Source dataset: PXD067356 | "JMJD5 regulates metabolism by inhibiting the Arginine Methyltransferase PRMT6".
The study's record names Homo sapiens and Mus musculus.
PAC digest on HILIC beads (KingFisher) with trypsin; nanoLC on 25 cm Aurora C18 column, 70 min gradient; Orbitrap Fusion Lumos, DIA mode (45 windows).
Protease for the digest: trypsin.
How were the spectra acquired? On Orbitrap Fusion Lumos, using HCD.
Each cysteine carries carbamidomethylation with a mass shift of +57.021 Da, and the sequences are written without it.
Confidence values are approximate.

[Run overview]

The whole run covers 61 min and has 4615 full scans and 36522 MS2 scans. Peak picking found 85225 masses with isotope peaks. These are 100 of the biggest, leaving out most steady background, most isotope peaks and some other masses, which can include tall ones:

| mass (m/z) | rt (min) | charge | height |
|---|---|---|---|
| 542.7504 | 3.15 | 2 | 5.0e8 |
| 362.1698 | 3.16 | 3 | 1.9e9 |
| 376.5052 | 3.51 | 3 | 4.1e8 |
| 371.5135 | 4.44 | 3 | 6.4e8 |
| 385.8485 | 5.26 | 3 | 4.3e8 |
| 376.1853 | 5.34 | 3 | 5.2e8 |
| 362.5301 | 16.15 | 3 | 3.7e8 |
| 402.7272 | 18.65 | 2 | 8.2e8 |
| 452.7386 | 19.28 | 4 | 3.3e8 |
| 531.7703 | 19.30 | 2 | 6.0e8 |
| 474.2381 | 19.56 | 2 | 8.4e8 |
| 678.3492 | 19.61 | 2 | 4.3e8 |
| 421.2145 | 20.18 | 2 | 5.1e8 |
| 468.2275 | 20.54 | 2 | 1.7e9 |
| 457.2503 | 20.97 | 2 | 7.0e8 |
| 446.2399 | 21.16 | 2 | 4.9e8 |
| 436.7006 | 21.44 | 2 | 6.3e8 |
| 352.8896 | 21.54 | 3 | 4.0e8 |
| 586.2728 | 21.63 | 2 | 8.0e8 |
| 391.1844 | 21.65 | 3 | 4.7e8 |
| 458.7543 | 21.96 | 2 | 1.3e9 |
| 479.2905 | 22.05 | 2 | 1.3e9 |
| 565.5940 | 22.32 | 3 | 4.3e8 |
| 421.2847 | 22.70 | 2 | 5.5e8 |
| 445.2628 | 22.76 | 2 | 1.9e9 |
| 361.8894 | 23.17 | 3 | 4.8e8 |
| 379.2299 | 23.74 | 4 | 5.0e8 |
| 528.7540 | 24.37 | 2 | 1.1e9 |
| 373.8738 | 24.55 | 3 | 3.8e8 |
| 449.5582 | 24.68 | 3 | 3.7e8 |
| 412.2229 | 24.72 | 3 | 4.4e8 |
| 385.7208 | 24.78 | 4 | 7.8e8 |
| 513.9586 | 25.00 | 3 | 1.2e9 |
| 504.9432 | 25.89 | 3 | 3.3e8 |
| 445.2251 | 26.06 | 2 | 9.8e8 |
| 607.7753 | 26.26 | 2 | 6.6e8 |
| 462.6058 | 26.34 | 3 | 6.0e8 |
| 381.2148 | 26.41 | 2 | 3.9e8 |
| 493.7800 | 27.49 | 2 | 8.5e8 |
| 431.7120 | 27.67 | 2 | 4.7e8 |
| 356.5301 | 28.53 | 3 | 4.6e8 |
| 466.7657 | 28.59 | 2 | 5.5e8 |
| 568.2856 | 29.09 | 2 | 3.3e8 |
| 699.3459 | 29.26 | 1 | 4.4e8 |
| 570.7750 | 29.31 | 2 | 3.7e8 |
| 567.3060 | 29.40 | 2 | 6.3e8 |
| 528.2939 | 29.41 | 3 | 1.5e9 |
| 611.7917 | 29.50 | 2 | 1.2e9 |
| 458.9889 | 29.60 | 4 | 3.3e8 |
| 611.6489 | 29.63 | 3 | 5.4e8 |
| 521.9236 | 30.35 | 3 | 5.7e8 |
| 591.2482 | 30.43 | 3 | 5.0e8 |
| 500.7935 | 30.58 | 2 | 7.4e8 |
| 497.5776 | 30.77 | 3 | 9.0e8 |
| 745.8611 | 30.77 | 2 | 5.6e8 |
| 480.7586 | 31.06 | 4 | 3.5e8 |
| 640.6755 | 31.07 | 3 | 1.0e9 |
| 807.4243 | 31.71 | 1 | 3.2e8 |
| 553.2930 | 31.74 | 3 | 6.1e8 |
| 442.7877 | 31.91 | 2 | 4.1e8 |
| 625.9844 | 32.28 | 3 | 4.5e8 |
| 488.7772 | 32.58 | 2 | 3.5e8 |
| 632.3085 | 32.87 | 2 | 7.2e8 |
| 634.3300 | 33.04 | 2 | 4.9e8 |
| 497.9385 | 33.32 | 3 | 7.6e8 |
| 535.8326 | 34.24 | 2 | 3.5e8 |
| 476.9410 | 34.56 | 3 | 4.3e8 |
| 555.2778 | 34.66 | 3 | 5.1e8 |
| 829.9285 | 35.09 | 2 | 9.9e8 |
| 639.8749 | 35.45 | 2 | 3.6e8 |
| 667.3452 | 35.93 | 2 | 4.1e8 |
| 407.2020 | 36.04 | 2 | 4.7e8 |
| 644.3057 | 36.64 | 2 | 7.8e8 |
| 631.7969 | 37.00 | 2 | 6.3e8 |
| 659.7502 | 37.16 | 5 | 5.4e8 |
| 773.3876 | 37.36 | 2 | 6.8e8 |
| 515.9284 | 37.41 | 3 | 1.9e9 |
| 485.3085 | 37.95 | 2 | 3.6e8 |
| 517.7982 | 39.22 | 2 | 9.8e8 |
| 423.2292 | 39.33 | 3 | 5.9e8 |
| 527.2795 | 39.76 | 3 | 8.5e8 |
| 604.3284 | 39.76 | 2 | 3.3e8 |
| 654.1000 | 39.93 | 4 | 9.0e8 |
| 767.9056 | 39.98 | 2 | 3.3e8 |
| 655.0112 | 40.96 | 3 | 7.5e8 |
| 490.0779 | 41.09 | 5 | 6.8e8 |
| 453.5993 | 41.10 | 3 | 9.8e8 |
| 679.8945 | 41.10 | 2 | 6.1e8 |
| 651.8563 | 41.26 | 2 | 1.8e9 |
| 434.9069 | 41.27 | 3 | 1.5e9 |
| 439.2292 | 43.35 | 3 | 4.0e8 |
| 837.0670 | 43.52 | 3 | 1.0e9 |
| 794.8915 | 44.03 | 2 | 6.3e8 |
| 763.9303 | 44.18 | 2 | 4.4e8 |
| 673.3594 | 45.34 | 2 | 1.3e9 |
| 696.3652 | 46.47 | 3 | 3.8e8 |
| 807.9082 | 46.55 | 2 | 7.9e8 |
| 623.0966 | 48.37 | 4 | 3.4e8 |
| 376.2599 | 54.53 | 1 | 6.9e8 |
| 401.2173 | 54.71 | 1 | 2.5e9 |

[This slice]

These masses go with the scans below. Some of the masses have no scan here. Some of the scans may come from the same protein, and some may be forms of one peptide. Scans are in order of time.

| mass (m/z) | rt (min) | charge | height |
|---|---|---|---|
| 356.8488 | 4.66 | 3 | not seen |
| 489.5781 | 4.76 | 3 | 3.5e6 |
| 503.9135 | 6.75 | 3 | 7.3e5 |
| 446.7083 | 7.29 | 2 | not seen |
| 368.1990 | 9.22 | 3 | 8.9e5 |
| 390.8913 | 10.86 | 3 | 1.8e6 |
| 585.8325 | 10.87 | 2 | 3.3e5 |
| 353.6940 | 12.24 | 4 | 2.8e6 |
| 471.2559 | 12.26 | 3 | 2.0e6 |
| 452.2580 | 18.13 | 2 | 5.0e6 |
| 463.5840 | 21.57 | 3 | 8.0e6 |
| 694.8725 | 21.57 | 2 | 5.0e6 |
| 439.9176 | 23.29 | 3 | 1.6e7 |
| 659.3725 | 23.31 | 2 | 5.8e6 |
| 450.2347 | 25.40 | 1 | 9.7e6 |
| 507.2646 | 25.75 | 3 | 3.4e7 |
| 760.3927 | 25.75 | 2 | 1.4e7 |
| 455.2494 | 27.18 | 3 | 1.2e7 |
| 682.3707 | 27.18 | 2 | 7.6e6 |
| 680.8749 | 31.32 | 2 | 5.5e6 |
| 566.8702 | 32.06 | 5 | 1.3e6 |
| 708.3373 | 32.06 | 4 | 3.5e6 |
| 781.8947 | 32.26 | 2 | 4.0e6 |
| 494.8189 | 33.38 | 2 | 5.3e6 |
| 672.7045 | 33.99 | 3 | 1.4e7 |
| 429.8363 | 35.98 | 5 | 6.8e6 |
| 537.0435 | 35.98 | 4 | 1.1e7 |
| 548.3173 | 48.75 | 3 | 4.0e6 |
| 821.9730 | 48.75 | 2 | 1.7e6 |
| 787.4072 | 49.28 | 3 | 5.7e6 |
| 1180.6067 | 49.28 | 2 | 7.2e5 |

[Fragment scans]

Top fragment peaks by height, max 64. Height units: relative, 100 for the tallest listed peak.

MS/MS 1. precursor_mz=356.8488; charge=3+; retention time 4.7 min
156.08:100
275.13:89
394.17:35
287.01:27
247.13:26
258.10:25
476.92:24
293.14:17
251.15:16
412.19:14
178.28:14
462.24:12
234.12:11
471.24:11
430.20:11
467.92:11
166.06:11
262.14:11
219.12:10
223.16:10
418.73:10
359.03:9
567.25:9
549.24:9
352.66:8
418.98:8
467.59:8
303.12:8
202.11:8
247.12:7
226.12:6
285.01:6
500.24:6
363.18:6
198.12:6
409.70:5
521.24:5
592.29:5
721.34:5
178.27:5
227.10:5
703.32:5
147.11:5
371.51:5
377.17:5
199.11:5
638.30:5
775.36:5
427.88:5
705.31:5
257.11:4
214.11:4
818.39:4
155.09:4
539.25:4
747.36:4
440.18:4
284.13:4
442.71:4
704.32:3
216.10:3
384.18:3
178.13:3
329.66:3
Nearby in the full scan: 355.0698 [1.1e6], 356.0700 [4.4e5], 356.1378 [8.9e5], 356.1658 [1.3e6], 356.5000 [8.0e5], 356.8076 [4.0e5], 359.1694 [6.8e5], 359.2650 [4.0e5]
Sequence: LHPESKDDK, probability 90%
Protein: T-complex protein 1 subunit alpha (TCP1, P17987)
Identified fragments:
- 147.11: y1
- 262.14: y2
- 377.17: y3
- 592.29: y5
- 721.34: y6
- 818.39: y7
- 409.70: y7(2+)
- 251.15: b2
- 703.32: y6-H2O
- 704.32: y6-NH3
- 352.66: y6-NH3(2+)
- 223.16: a2

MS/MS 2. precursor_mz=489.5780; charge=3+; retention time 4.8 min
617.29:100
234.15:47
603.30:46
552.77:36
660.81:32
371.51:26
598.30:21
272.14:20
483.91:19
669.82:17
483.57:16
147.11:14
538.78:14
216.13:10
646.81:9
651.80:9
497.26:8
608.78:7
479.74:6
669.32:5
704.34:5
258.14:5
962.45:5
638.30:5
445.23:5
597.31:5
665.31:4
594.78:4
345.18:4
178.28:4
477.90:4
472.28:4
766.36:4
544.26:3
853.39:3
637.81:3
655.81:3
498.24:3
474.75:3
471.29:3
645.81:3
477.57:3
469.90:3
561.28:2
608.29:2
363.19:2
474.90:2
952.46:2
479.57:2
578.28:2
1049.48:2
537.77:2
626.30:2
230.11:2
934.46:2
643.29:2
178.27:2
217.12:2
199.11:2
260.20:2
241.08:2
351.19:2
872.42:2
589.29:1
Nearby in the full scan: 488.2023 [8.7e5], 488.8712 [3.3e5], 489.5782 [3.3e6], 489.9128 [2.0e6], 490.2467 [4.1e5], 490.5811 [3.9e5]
Sequence: RDSRVSTSSQESK, probability 99%
Protein: Zinc finger CCCH domain-containing protein 14 (ZC3H14, Q6PJT7)
Identified fragments:
- 147.11: y1
- 234.15: y2
- 363.19: y3
- 578.28: y5
- 665.31: y6
- 766.36: y7
- 853.39: y8
- 952.46: y9
- 598.30: y11(2+)
- 655.81: y12(2+)
- 272.14: b2
- 258.14: b4(2+)
- 351.19: b6(2+)
- 445.23: b8(2+)
- 552.77: b10(2+)
- 617.29: b11(2+)
- 660.81: b12(2+)
- 216.13: y2-H2O
- 217.12: y2-NH3
- 345.18: y3-H2O
- 589.29: y11-H2O(2+)
- 646.81: y12-H2O(2+)
- 497.26: b4-H2O
- 498.24: b4-NH3
- 597.31: b5-NH3
- 872.42: b8-NH3
- 479.74: b9-H2O(2+)
- 544.26: b10-NH3(2+)
- 608.29: b11-H2O(2+)
- 608.78: b11-NH3(2+)
- 651.80: b12-H2O(2+)
- 483.57: precursor-H2O(3+)
- 483.91: precursor-NH3(3+)

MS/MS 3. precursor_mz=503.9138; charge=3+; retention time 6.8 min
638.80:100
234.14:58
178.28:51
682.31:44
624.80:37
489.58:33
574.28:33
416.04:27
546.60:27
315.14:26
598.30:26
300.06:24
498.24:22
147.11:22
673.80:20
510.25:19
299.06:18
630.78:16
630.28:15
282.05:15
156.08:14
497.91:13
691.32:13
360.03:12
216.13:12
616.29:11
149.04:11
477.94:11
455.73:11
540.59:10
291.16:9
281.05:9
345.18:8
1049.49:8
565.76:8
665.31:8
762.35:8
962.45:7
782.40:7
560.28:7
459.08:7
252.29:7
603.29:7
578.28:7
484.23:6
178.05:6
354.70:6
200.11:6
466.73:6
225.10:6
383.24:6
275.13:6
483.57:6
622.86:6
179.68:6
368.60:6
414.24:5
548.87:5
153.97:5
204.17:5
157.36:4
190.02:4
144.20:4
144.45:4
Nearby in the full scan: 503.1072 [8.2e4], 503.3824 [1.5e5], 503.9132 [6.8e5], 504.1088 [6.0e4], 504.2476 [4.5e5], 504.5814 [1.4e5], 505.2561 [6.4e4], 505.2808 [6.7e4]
Against scan 2, the neutral mass is about 43.01 Da heavier. The peaks in common include that scan's y1, y2, y5, y6 and y11(2+). Shifted by that mass, divided by the ion's charge: that scan's b2 to 315.14, b8(2+) to 466.73, b10(2+) to 574.28, b11(2+) to 638.80, b12(2+) to 682.31.
Sequence: [Carbamyl]-RDSRVSTSSQESK, probability 85%
Protein: Zinc finger CCCH domain-containing protein 14 (ZC3H14, Q6PJT7)
Identified fragments:
- 147.11: y1
- 234.14: y2
- 578.28: y5
- 665.31: y6
- 598.30: y11(2+)
- 200.11: b1
- 315.14: b2
- 466.73: b8(2+)
- 510.25: b9(2+)
- 574.28: b10(2+)
- 638.80: b11(2+)
- 682.31: b12(2+)
- 216.13: y2-H2O
- 345.18: y3-H2O
- 565.76: b10-NH3(2+)
- 630.28: b11-NH3(2+)
- 673.80: b12-NH3(2+)
- 497.91: precursor-H2O(3+)
- 498.24: precursor-NH3(3+)
- 630.78: b11-NH3(2+) isotope

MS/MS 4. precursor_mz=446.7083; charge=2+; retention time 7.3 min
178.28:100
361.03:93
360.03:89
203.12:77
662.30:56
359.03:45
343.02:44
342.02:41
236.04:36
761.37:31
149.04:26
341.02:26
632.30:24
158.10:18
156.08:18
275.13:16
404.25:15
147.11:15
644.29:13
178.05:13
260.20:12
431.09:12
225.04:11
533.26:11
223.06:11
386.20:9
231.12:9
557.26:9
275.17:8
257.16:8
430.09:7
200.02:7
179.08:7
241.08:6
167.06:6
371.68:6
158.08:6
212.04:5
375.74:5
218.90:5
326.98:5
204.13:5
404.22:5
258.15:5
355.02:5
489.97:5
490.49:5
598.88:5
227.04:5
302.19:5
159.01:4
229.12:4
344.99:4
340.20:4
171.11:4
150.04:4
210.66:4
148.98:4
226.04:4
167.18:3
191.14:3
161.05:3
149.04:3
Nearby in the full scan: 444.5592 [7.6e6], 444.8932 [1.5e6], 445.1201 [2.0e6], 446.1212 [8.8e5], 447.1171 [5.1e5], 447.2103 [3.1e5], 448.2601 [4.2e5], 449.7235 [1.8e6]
Sequence: MVEEEQK, probability 99%
Protein: Pericentriolar material 1 protein (PCM1, Q15154)
Identified fragments:
- 147.11: y1
- 275.17: y2
- 404.22: y3
- 533.26: y4
- 662.30: y5
- 761.37: y6
- 231.12: b2
- 257.16: y2-H2O
- 258.15: y2-NH3
- 386.20: y3-H2O
- 644.29: y5-H2O
- 203.12: a2

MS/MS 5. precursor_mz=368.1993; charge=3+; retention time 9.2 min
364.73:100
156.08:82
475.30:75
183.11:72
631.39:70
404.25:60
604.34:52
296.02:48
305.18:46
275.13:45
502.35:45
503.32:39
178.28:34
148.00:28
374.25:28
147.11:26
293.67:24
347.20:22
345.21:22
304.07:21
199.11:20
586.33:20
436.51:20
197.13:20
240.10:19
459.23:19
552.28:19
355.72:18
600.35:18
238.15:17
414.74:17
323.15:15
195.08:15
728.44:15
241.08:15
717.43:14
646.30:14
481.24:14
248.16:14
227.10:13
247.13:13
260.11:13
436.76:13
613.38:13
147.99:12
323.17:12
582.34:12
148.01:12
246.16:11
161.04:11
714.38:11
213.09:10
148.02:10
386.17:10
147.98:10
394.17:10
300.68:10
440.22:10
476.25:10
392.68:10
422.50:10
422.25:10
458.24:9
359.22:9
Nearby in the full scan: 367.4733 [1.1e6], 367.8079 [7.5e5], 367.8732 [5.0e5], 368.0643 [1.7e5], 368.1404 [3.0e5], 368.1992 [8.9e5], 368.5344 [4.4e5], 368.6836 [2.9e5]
Sequence: QEQLETARK, probability 99%
Protein: Glycerol-3-phosphate dehydrogenase, mitochondrial (GPD2, P43304)
Identified fragments:
- 147.11: y1
- 374.25: y3
- 475.30: y4
- 238.15: y4(2+)
- 604.34: y5
- 717.43: y6
- 359.22: y6(2+)
- 386.17: b3
- 586.33: y5-H2O
- 293.67: y5-H2O(2+)
- 414.74: y7-NH3(2+)
- 240.10: b2-H2O
- 241.08: b2-NH3
- 481.24: b4-H2O
- 458.24: internal ETAR

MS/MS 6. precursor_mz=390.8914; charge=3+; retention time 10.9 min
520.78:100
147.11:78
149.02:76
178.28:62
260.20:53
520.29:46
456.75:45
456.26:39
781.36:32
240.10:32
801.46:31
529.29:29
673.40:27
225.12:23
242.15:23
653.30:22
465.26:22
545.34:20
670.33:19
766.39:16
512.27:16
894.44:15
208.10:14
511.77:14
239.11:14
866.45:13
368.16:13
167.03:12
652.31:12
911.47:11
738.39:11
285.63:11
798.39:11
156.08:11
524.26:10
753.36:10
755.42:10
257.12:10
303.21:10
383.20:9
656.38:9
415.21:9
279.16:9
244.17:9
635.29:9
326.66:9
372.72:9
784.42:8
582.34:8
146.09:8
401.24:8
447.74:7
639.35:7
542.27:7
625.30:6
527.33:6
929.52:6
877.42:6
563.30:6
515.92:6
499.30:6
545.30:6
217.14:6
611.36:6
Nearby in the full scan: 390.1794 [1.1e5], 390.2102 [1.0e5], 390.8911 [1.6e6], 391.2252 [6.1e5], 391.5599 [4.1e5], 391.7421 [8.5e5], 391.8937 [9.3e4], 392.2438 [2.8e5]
Sequence: LQQQQRELK, probability 99%
Protein: Pericentriolar material 1 protein (PCM1, Q15154)
Identified fragments:
- 147.11: y1
- 260.20: y2
- 545.34: y4
- 673.40: y5
- 801.46: y6
- 401.24: y6(2+)
- 929.52: y7
- 465.26: y7(2+)
- 529.29: y8(2+)
- 242.15: b2
- 911.47: b7
- 527.33: y4-H2O
- 656.38: y5-NH3
- 456.26: y7-H2O(2+)
- 456.75: y7-NH3(2+)
- 520.29: y8-H2O(2+)
- 520.78: y8-NH3(2+)
- 225.12: b2-NH3
- 383.20: b6-NH3(2+)
- 894.44: b7-NH3
- 257.12: internal QQ
- 542.27: internal QQRE

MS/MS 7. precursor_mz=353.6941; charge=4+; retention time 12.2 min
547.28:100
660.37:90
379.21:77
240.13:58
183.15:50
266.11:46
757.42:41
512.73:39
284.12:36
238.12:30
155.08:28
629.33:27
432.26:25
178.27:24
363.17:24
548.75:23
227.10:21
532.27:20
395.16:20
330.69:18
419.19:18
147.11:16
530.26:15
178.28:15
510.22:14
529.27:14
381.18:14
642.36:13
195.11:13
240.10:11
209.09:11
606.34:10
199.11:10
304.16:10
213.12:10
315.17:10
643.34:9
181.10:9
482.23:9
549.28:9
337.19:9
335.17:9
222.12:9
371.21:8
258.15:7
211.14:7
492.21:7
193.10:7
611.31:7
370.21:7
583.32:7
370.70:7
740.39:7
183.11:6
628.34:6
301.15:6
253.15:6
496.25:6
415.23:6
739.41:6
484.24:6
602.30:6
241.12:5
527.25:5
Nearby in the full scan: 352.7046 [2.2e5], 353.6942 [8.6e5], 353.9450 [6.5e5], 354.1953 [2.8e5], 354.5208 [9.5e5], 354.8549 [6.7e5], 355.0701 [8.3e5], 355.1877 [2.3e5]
Sequence: [Carbamyl]-KEPEKPIDREK, probability 90%
Protein: Histone deacetylase complex subunit SAP18 (SAP18, O00422)
Identified fragments:
- 147.11: y1
- 432.26: y3
- 547.28: y4
- 660.37: y5
- 330.69: y5(2+)
- 757.42: y6
- 379.21: y6(2+)
- 253.15: y6(3+)
- 371.21: y9(3+)
- 301.15: b2
- 527.25: b4
- 258.15: y2-H2O
- 415.23: y3-NH3
- 529.27: y4-H2O
- 530.26: y4-NH3
- 642.36: y5-H2O
- 643.34: y5-NH3
- 739.41: y6-H2O
- 740.39: y6-NH3
- 370.70: y6-NH3(2+)
- 284.12: b2-NH3
- 381.18: b3-NH3
- 510.22: b4-NH3
- 370.21: a3
- 183.15: internal PI-CO
- 199.11: internal EP-CO
- 209.09: internal EP-H2O
- 211.14: internal PI
- 227.10: internal EP
- 484.24: internal EPEK
- 611.31: internal PIDRE

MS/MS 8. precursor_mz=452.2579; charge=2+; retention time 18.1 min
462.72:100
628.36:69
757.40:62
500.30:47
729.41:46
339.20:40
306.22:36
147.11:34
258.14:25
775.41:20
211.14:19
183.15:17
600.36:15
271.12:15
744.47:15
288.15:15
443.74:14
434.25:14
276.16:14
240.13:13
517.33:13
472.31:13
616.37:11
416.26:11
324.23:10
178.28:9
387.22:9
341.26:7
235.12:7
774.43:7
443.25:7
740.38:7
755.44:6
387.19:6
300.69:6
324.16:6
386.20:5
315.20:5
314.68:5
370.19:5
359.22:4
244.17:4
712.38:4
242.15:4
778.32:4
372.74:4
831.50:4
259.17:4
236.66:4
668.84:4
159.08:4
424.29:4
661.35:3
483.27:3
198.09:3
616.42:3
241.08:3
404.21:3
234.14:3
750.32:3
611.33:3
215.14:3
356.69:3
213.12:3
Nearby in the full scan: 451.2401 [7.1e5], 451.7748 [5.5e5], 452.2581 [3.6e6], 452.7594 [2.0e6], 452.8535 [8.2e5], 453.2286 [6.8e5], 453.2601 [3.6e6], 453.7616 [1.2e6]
Sequence: MRVLQEK, probability 99%
Protein: Pericentriolar material 1 protein (PCM1, Q15154)
Identified fragments:
- 147.11: y1
- 276.16: y2
- 404.21: y3
- 616.37: y5
- 288.15: b2
- 387.22: b3
- 500.30: b4
- 628.36: b5
- 314.68: b5(2+)
- 757.40: b6
- 258.14: y2-H2O
- 386.20: y3-H2O
- 387.19: y3-NH3
- 755.44: y6-NH3
- 271.12: b2-NH3
- 370.19: b3-NH3
- 483.27: b4-NH3
- 611.33: b5-NH3
- 740.38: b6-NH3
- 359.22: a3
- 472.31: a4
- 600.36: a5
- 729.41: a6
- 443.25: precursor-H2O(2+)
- 443.74: precursor-NH3(2+)
- 242.15: internal LQ

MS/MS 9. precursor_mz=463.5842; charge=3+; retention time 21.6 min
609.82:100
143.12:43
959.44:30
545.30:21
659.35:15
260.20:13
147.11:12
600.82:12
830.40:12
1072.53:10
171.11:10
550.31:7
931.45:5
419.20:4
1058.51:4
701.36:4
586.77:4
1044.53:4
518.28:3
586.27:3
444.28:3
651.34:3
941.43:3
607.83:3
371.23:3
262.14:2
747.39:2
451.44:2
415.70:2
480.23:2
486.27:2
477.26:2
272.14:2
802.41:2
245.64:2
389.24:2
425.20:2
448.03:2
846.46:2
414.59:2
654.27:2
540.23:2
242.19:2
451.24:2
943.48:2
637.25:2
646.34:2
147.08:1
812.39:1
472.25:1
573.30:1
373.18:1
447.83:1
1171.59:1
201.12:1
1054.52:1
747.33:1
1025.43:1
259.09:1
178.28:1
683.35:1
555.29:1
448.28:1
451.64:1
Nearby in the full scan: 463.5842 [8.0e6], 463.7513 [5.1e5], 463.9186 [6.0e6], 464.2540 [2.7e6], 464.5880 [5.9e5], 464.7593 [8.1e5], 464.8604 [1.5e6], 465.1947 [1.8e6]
Sequence: AVESRVTQEEIK, probability 99%
Protein: Histone deacetylase complex subunit SAP18 (SAP18, O00422)
Identified fragments:
- 147.11: y1
- 260.20: y2
- 389.24: y3
- 518.28: y4
- 646.34: y5
- 747.39: y6
- 846.46: y7
- 545.30: y9(2+)
- 609.82: y10(2+)
- 659.35: y11(2+)
- 171.11: b2
- 242.19: y2-H2O
- 371.23: y3-H2O
- 600.82: y10-H2O(2+)
- 143.12: a2
- 201.12: internal VT
- 259.09: internal EE
- 373.18: internal ESR
- 472.25: internal VESR

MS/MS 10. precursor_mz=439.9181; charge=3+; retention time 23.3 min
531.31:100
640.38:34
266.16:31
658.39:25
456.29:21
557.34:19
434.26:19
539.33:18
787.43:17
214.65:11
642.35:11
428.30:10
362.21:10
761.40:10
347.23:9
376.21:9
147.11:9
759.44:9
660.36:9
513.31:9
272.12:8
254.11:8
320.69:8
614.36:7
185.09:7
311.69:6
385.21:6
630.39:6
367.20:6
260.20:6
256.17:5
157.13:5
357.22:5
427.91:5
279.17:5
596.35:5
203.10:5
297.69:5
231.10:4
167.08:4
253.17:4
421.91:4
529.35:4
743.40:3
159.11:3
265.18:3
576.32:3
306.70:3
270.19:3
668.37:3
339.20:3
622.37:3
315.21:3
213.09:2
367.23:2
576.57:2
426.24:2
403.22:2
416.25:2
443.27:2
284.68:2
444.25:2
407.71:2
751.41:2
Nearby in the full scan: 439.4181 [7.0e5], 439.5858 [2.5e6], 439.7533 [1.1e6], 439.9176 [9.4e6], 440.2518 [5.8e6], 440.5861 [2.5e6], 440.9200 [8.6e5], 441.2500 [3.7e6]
Sequence: LRSVTTEPSSLK, probability 99%
Protein: Zinc finger CCCH domain-containing protein 14 (ZC3H14, Q6PJT7)
Identified fragments:
- 147.11: y1
- 260.20: y2
- 347.23: y3
- 434.26: y4
- 531.31: y5
- 266.16: y5(2+)
- 660.36: y6
- 761.40: y7
- 270.19: b2
- 456.29: b4
- 557.34: b5
- 279.17: b5(2+)
- 658.39: b6
- 787.43: b7
- 416.25: y4-H2O
- 513.31: y5-H2O
- 642.35: y6-H2O
- 743.40: y7-H2O
- 253.17: b2-NH3
- 539.33: b5-H2O
- 640.38: b6-H2O
- 320.69: b6-H2O(2+)
- 385.21: b7-H2O(2+)
- 428.30: a4
- 529.35: a5
- 630.39: a6
- 759.44: a7
- 167.08: internal PS-H2O
- 185.09: internal PS
- 203.10: internal TT
- 213.09: internal TE-H2O
- 231.10: internal TE
- 254.11: internal PSS-H2O
- 272.12: internal PSS

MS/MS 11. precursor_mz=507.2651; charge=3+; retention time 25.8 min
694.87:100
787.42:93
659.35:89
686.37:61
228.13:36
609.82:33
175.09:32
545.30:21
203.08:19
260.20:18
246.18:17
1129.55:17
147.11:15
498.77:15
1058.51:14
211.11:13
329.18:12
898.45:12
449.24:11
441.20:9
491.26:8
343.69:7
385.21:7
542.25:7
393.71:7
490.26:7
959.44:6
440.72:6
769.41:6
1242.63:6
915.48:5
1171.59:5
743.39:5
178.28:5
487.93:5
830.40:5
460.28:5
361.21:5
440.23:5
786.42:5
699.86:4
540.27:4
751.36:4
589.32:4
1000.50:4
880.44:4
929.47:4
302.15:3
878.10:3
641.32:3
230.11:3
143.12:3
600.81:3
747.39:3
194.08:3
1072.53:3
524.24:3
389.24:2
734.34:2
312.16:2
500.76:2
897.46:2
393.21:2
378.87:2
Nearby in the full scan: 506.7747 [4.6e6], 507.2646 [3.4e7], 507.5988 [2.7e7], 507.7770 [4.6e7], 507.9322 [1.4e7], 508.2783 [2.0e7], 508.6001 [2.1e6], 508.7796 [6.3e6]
Against scan 9, the neutral mass is about 131.04 Da heavier. Recurring here: scan 9's y1, y2, y3, y6, y9(2+), y10(2+) and y11(2+). Moved by the same mass: scan 9's b2 to 302.15 (b3 here).
Sequence: MAVESRVTQEEIK, probability 99%
Protein: Histone deacetylase complex subunit SAP18 (SAP18, O00422)
Identified fragments:
- 147.11: y1
- 260.20: y2
- 389.24: y3
- 747.39: y6
- 545.30: y9(2+)
- 609.82: y10(2+)
- 659.35: y11(2+)
- 694.87: y12(2+)
- 203.08: b2
- 302.15: b3
- 600.81: y10-H2O(2+)
- 175.09: a2
- 230.11: internal TQ
Apparently also in the isolation window: VQTPEVDVK/2 at m/z 507.78, with b2 228.13, y2 246.18, b3 329.18, y3 361.21, y4 460.28, y5 589.32, y6 686.37, y7 787.42, y8 915.48

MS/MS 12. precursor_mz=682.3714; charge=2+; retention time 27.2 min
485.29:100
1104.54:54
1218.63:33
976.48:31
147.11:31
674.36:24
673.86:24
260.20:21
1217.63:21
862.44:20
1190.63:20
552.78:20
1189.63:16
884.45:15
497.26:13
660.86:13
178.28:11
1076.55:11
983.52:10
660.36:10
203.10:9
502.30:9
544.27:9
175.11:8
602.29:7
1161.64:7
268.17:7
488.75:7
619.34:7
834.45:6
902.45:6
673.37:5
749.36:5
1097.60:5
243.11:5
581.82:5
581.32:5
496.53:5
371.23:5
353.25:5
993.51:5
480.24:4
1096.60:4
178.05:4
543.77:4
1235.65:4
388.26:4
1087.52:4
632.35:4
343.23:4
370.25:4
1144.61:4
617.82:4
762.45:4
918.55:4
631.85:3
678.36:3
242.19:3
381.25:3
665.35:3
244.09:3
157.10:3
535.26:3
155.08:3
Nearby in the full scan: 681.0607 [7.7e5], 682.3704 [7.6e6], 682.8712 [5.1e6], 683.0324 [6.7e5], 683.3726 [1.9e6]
Sequence: TTNERFLNQIK, probability 99%
Protein: Small ribosomal subunit protein mS29 (DAP3, P51398)
Identified fragments:
- 147.11: y1
- 260.20: y2
- 388.26: y3
- 502.30: y4
- 762.45: y6
- 918.55: y7
- 1161.64: y9
- 581.32: y9(2+)
- 631.85: y10(2+)
- 203.10: b2
- 602.29: b5
- 749.36: b6
- 862.44: b7
- 976.48: b8
- 488.75: b8(2+)
- 1104.54: b9
- 552.78: b9(2+)
- 1217.63: b10
- 242.19: y2-H2O
- 370.25: y3-H2O
- 371.23: y3-NH3
- 1144.61: y9-NH3
- 480.24: b8-NH3(2+)
- 1087.52: b9-NH3
- 543.77: b9-H2O(2+)
- 544.27: b9-NH3(2+)
- 175.11: a2
- 834.45: a7
- 1076.55: a9
- 1189.63: a10
- 673.37: precursor-H2O(2+)
- 673.86: precursor-NH3(2+)
- 243.11: internal NQ
- 244.09: internal NE
- 581.82: y9(2+) isotope
- 632.35: y10(2+) isotope
- 674.36: precursor-NH3(2+) isotope
- 1190.63: a10 isotope

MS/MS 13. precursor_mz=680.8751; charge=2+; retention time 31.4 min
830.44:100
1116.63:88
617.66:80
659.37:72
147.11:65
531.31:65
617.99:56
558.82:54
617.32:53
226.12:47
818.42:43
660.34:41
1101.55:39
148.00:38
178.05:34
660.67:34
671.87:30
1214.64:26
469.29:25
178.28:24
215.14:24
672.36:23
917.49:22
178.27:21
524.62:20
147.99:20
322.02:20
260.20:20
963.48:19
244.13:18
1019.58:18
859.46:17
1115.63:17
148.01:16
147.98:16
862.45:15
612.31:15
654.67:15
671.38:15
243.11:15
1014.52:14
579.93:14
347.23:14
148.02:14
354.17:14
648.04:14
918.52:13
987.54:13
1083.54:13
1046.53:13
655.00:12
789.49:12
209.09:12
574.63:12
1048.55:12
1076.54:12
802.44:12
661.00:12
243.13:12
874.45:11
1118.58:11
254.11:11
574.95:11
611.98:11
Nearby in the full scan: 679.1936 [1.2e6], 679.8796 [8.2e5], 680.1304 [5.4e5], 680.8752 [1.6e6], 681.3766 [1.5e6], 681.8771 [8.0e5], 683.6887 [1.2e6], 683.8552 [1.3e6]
Against scan 10, the neutral mass is about 43.00 Da heavier. Shared peaks include scan 10's y1, y2, y3 and y5. Moved by the same mass: scan 10's b7 to 830.44.
Sequence: [Carbamyl]-LRSVTTEPSSLK, probability 60%
Protein: Zinc finger CCCH domain-containing protein 14 (ZC3H14, Q6PJT7), if the peptide is right
Identified fragments:
- 147.11: y1
- 260.20: y2
- 347.23: y3
- 531.31: y5
- 862.45: y8
- 1048.55: y10
- 830.44: b7
- 1014.52: b9
- 1101.55: b10
- 1214.64: b11
- 1083.54: b10-H2O
- 802.44: a7
- 671.87: precursor-H2O(2+)
- 672.36: precursor-NH3(2+)

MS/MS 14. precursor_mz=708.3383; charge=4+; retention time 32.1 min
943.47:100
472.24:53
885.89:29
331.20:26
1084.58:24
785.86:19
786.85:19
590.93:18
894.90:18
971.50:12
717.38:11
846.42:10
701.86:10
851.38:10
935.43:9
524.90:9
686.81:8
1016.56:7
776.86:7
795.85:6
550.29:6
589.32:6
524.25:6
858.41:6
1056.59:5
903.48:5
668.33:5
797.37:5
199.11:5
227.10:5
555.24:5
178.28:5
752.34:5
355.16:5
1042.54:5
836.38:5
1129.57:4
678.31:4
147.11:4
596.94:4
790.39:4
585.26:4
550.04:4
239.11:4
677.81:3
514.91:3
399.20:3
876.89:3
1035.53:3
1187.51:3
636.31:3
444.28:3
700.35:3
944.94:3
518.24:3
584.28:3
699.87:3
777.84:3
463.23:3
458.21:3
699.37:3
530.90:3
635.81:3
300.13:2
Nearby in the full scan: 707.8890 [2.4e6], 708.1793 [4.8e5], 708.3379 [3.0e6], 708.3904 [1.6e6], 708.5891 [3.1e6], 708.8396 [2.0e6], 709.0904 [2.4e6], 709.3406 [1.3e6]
Sequence: TPHTFPHSRYMSQMSVPEQAELEK, probability 90%
Protein: Pericentriolar material 1 protein (PCM1, Q15154)
Identified fragments:
- 147.11: y1
- 589.32: y5
- 717.38: y6
- 846.42: y7
- 943.47: y8
- 472.24: y8(2+)
- 1042.54: y9
- 1129.57: y10
- 199.11: b2
- 584.28: b5
- 678.31: b11(2+)
- 785.86: b13(2+)
- 524.25: b13(3+)
- 851.38: b14(2+)
- 894.90: b15(2+)
- 596.94: b15(3+)
- 700.35: y6-NH3
- 463.23: y8-H2O(2+)
- 876.89: y15-NH3(2+)
- 776.86: b13-H2O(2+)
- 885.89: b15-H2O(2+)
- 935.43: b16-H2O(2+)
- 227.10: internal PE
- 239.11: internal HT
- 355.16: internal PEQ
- 555.24: internal PEQAE
- 668.33: internal PEQAEL

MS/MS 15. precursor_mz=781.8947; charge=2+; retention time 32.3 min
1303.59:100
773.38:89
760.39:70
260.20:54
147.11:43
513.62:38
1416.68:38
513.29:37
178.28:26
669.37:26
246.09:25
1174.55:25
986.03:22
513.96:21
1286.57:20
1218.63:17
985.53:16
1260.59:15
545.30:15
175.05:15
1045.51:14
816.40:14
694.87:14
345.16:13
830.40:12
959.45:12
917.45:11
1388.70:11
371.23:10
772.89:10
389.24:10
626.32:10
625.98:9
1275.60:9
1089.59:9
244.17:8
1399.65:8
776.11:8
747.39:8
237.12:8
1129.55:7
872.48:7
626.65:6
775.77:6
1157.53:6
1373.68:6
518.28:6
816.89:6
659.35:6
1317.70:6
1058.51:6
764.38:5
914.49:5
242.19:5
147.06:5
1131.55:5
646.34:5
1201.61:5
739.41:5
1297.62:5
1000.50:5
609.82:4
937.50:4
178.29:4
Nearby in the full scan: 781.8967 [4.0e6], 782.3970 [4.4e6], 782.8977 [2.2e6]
Relative to scan 11, the neutral mass is about 43.00 Da heavier. The peaks in common include that scan's y1, y2, y3, y6, y9(2+), y10(2+), y11(2+) and y12(2+). Moved by the same mass: that scan's b2 to 246.09, b3 to 345.16.
Sequence: [Carbamyl]-MAVESRVTQEEIK, probability 90%
Protein: Histone deacetylase complex subunit SAP18 (SAP18, O00422)
Identified fragments:
- 147.11: y1
- 260.20: y2
- 389.24: y3
- 518.28: y4
- 646.34: y5
- 747.39: y6
- 1089.59: y9
- 545.30: y9(2+)
- 1218.63: y10
- 609.82: y10(2+)
- 1317.70: y11
- 659.35: y11(2+)
- 694.87: y12(2+)
- 175.05: b1
- 246.09: b2
- 345.16: b3
- 816.40: b7
- 917.45: b8
- 1045.51: b9
- 1174.55: b10
- 1303.59: b11
- 1416.68: b12
- 242.19: y2-H2O
- 371.23: y3-H2O
- 985.53: y8-NH3
- 1201.61: y10-NH3
- 1157.53: b10-NH3
- 1286.57: b11-NH3
- 1399.65: b12-NH3
- 147.06: a1
- 1275.60: a11
- 772.89: precursor-H2O(2+)
- 773.38: precursor-NH3(2+)

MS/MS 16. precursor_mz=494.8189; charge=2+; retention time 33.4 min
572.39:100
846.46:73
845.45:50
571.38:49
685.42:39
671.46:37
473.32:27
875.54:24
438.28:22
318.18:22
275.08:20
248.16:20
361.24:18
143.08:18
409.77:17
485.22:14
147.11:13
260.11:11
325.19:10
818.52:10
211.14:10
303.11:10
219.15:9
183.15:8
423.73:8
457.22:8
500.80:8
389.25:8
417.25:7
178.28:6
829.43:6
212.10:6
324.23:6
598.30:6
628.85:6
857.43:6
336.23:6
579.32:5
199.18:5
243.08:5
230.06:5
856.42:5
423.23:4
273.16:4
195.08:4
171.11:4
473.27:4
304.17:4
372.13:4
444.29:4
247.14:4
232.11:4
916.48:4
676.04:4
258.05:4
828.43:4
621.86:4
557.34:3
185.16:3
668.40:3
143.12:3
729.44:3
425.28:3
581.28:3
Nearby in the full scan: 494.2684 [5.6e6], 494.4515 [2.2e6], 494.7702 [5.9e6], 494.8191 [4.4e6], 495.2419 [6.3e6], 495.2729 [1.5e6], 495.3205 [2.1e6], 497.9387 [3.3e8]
Sequence: LGFVVGRLK, probability 99%
Protein: 5-taurinomethyluridine-[tRNA] synthase subunit MTO1, mitochondrial (MTO1, Q9Y2Z2)
Identified fragments:
- 147.11: y1
- 473.32: y4
- 572.39: y5
- 671.46: y6
- 336.23: y6(2+)
- 818.52: y7
- 409.77: y7(2+)
- 875.54: y8
- 438.28: y8(2+)
- 171.11: b2
- 318.18: b3
- 417.25: b4
- 729.44: b7
- 143.12: a2
- 389.25: a4
- 304.17: internal GFV

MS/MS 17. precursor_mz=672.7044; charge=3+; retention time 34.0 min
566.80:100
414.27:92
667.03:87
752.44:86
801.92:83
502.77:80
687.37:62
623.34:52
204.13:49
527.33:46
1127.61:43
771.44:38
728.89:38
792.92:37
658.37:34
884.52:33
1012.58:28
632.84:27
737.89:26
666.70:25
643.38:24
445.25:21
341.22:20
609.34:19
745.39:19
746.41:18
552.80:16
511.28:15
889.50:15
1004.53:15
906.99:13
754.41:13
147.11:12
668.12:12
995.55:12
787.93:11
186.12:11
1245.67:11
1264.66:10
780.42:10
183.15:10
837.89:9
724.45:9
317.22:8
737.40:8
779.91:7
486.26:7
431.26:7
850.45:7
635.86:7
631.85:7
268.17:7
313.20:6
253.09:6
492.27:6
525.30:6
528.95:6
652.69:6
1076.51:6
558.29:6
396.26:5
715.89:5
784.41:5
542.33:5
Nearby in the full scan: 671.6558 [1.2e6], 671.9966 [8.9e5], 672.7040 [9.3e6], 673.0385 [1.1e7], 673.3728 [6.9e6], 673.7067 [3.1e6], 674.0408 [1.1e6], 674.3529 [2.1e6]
Sequence: unidentified

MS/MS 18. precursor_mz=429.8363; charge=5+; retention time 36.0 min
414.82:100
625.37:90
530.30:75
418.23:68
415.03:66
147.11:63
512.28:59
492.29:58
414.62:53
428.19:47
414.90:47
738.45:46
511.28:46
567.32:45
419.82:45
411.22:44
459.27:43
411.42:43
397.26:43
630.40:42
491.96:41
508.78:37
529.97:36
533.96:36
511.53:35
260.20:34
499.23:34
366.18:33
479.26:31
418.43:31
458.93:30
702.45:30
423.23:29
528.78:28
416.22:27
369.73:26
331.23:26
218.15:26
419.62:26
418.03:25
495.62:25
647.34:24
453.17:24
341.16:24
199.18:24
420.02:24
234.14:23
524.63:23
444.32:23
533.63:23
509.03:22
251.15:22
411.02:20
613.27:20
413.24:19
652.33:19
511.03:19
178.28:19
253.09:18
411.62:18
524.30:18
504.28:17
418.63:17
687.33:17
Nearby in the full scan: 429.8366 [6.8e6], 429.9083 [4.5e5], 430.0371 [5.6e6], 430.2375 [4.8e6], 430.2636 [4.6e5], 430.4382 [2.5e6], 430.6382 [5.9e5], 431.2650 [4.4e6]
Sequence: NERSANVERLTHLIDHLK, probability 99%
Protein: Pericentriolar material 1 protein (PCM1, Q15154)
Identified fragments:
- 147.11: y1
- 260.20: y2
- 397.26: y3
- 512.28: y4
- 625.37: y5
- 738.45: y6
- 369.73: y6(2+)
- 458.93: y11(3+)
- 491.96: y12(3+)
- 529.97: y13(3+)
- 366.18: internal IDH
- 479.26: internal HLID
- 459.27: y11(3+) isotope
- 492.29: y12(3+) isotope

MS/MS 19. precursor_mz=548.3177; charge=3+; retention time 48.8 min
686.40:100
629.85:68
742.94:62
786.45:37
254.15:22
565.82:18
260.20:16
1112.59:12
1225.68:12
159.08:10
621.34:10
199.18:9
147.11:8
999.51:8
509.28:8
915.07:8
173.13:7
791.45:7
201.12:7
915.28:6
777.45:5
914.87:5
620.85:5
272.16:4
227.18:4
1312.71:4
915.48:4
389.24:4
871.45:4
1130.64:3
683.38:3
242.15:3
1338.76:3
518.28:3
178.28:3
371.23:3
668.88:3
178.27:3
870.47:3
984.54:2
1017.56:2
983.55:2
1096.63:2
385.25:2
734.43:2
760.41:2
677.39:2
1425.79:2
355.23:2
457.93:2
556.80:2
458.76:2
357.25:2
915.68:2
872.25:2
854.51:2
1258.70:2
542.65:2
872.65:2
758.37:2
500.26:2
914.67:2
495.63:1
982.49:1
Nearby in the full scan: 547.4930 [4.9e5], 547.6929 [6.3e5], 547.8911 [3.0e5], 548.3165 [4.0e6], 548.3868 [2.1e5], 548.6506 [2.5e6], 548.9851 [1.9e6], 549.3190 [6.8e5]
Sequence: ASLLQLTRELEELK, probability 99%
Protein: Kinetochore protein Spc24 (SPC24, Q8NBT2)
Identified fragments:
- 147.11: y1
- 260.20: y2
- 389.24: y3
- 518.28: y4
- 760.41: y6
- 458.76: y7(2+)
- 1017.56: y8
- 509.28: y8(2+)
- 1130.64: y9
- 565.82: y9(2+)
- 1258.70: y10
- 629.85: y10(2+)
- 686.40: y11(2+)
- 457.93: y11(3+)
- 742.94: y12(2+)
- 495.63: y12(3+)
- 786.45: y13(2+)
- 159.08: b2
- 272.16: b3
- 385.25: b4
- 371.23: y3-H2O
- 620.85: y10-H2O(2+)
- 621.34: y10-NH3(2+)
- 677.39: y11-H2O(2+)
- 734.43: y12-NH3(2+)
- 777.45: y13-H2O(2+)
- 254.15: b3-H2O
- 357.25: a4
- 542.65: precursor-NH3(3+)
- 173.13: internal SL-CO
- 199.18: internal LL-CO
- 201.12: internal SL
- 227.18: internal LL
- 242.15: internal LQ
- 355.23: internal LLQ

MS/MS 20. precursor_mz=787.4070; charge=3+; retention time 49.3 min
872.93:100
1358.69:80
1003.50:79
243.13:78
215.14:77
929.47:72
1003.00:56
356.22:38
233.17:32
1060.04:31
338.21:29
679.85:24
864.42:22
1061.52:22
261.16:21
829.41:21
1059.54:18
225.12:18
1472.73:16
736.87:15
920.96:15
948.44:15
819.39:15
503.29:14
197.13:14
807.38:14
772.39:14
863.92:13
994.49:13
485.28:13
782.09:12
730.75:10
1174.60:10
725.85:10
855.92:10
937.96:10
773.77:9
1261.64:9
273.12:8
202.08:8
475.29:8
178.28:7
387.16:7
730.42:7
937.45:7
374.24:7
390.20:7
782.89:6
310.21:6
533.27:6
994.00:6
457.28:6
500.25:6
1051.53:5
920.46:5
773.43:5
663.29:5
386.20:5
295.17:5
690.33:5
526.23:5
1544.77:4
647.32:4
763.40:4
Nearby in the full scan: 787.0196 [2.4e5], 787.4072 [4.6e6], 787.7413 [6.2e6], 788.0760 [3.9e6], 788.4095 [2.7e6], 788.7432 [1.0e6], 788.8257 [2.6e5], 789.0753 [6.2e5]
Sequence: ELLFLSNANPSLLERHCAYL, probability 99%
Protein: Small ribosomal subunit protein mS29 (DAP3, P51398)
Identified fragments:
- 295.17: y2
- 526.23: y4
- 663.29: y5
- 819.39: y6
- 948.44: y7
- 1061.52: y8
- 1174.60: y9
- 1261.64: y10
- 1358.69: y11
- 679.85: y11(2+)
- 1472.73: y12
- 736.87: y12(2+)
- 772.39: y13(2+)
- 829.41: y14(2+)
- 872.93: y15(2+)
- 929.47: y16(2+)
- 1003.00: y17(2+)
- 1059.54: y18(2+)
- 243.13: b2
- 356.22: b3
- 503.29: b4
- 863.92: y15-H2O(2+)
- 864.42: y15-NH3(2+)
- 920.46: y16-H2O(2+)
- 920.96: y16-NH3(2+)
- 994.00: y17-H2O(2+)
- 994.49: y17-NH3(2+)
- 225.12: b2-H2O
- 338.21: b3-H2O
- 485.28: b4-H2O
- 215.14: a2
- 475.29: a4
- 202.08: internal SN
- 233.17: internal LF-CO
- 261.16: internal LF
- 273.12: internal SNA
- 374.24: internal LLF
- 386.20: internal LSNA
- 387.16: internal SNAN
- 1003.50: y17(2+) isotope
- 1060.04: y18(2+) isotope

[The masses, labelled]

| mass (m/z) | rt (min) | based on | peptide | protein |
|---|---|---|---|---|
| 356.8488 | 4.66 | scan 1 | LHPESKDDK | TCP1 |
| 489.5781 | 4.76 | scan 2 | RDSRVSTSSQESK | ZC3H14 |
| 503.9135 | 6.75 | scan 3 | [Carbamyl]-RDSRVSTSSQESK | ZC3H14 |
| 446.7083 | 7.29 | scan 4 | MVEEEQK | PCM1 |
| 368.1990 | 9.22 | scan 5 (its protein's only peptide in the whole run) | QEQLETARK | GPD2 (rests on one peptide) |
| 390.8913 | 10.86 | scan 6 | LQQQQRELK | PCM1 |
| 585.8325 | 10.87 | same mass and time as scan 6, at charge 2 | LQQQQRELK | PCM1 |
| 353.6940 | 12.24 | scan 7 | [Carbamyl]-KEPEKPIDREK | SAP18 |
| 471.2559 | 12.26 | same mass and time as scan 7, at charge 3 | [Carbamyl]-KEPEKPIDREK | SAP18 |
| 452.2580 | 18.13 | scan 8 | MRVLQEK | PCM1 |
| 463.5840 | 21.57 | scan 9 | AVESRVTQEEIK | SAP18 |
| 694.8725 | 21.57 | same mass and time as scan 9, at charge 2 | AVESRVTQEEIK | SAP18 |
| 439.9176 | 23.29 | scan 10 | LRSVTTEPSSLK | ZC3H14 |
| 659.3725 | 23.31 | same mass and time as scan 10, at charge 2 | LRSVTTEPSSLK | ZC3H14 |
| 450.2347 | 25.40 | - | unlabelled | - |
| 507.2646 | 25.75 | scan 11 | MAVESRVTQEEIK | SAP18 |
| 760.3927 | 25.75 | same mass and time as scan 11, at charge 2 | MAVESRVTQEEIK | SAP18 |
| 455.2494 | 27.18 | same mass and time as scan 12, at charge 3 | TTNERFLNQIK | DAP3 |
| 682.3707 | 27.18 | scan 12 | TTNERFLNQIK | DAP3 |
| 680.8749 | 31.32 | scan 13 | [Carbamyl]-LRSVTTEPSSLK (uncertain) | ZC3H14, if the peptide is right |
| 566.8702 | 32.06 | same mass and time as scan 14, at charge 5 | TPHTFPHSRYMSQMSVPEQAELEK | PCM1 |
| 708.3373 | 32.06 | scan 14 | TPHTFPHSRYMSQMSVPEQAELEK | PCM1 |
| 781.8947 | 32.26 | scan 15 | [Carbamyl]-MAVESRVTQEEIK | SAP18 |
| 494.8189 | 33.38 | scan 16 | LGFVVGRLK | MTO1 |
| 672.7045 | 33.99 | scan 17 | unlabelled | - |
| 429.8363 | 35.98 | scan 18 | NERSANVERLTHLIDHLK | PCM1 |
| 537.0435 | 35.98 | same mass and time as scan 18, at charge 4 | NERSANVERLTHLIDHLK | PCM1 |
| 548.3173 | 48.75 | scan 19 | ASLLQLTRELEELK | SPC24 |
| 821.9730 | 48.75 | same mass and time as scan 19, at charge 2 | ASLLQLTRELEELK | SPC24 |
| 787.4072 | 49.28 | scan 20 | ELLFLSNANPSLLERHCAYL | DAP3 |
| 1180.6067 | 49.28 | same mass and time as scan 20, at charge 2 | ELLFLSNANPSLLERHCAYL | DAP3 |

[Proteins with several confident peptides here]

- Scans 2, 3 and 10: 2 peptides of Zinc finger CCCH domain-containing protein 14 (ZC3H14, Q6PJT7). These scans cover residues 73-84 and 127-139 of its 736 residues. Scan 13 may belong here too.
- Scans 4, 6, 8, 14 and 18: 5 peptides of Pericentriolar material 1 protein (PCM1, Q15154). These scans cover residues 79-102, 230-247, 400-406, 739-747 and 1985-1991 of its 2024 residues.
- Scans 7, 9, 11 and 15: 3 peptides of Histone deacetylase complex subunit SAP18 (SAP18, O00422). These scans cover residues 1-24 of its 153 residues.
- Scans 12 and 20: 2 peptides of Small ribosomal subunit protein mS29 (DAP3, P51398). These scans cover residues 193-203 and 379-398 of its 398 residues.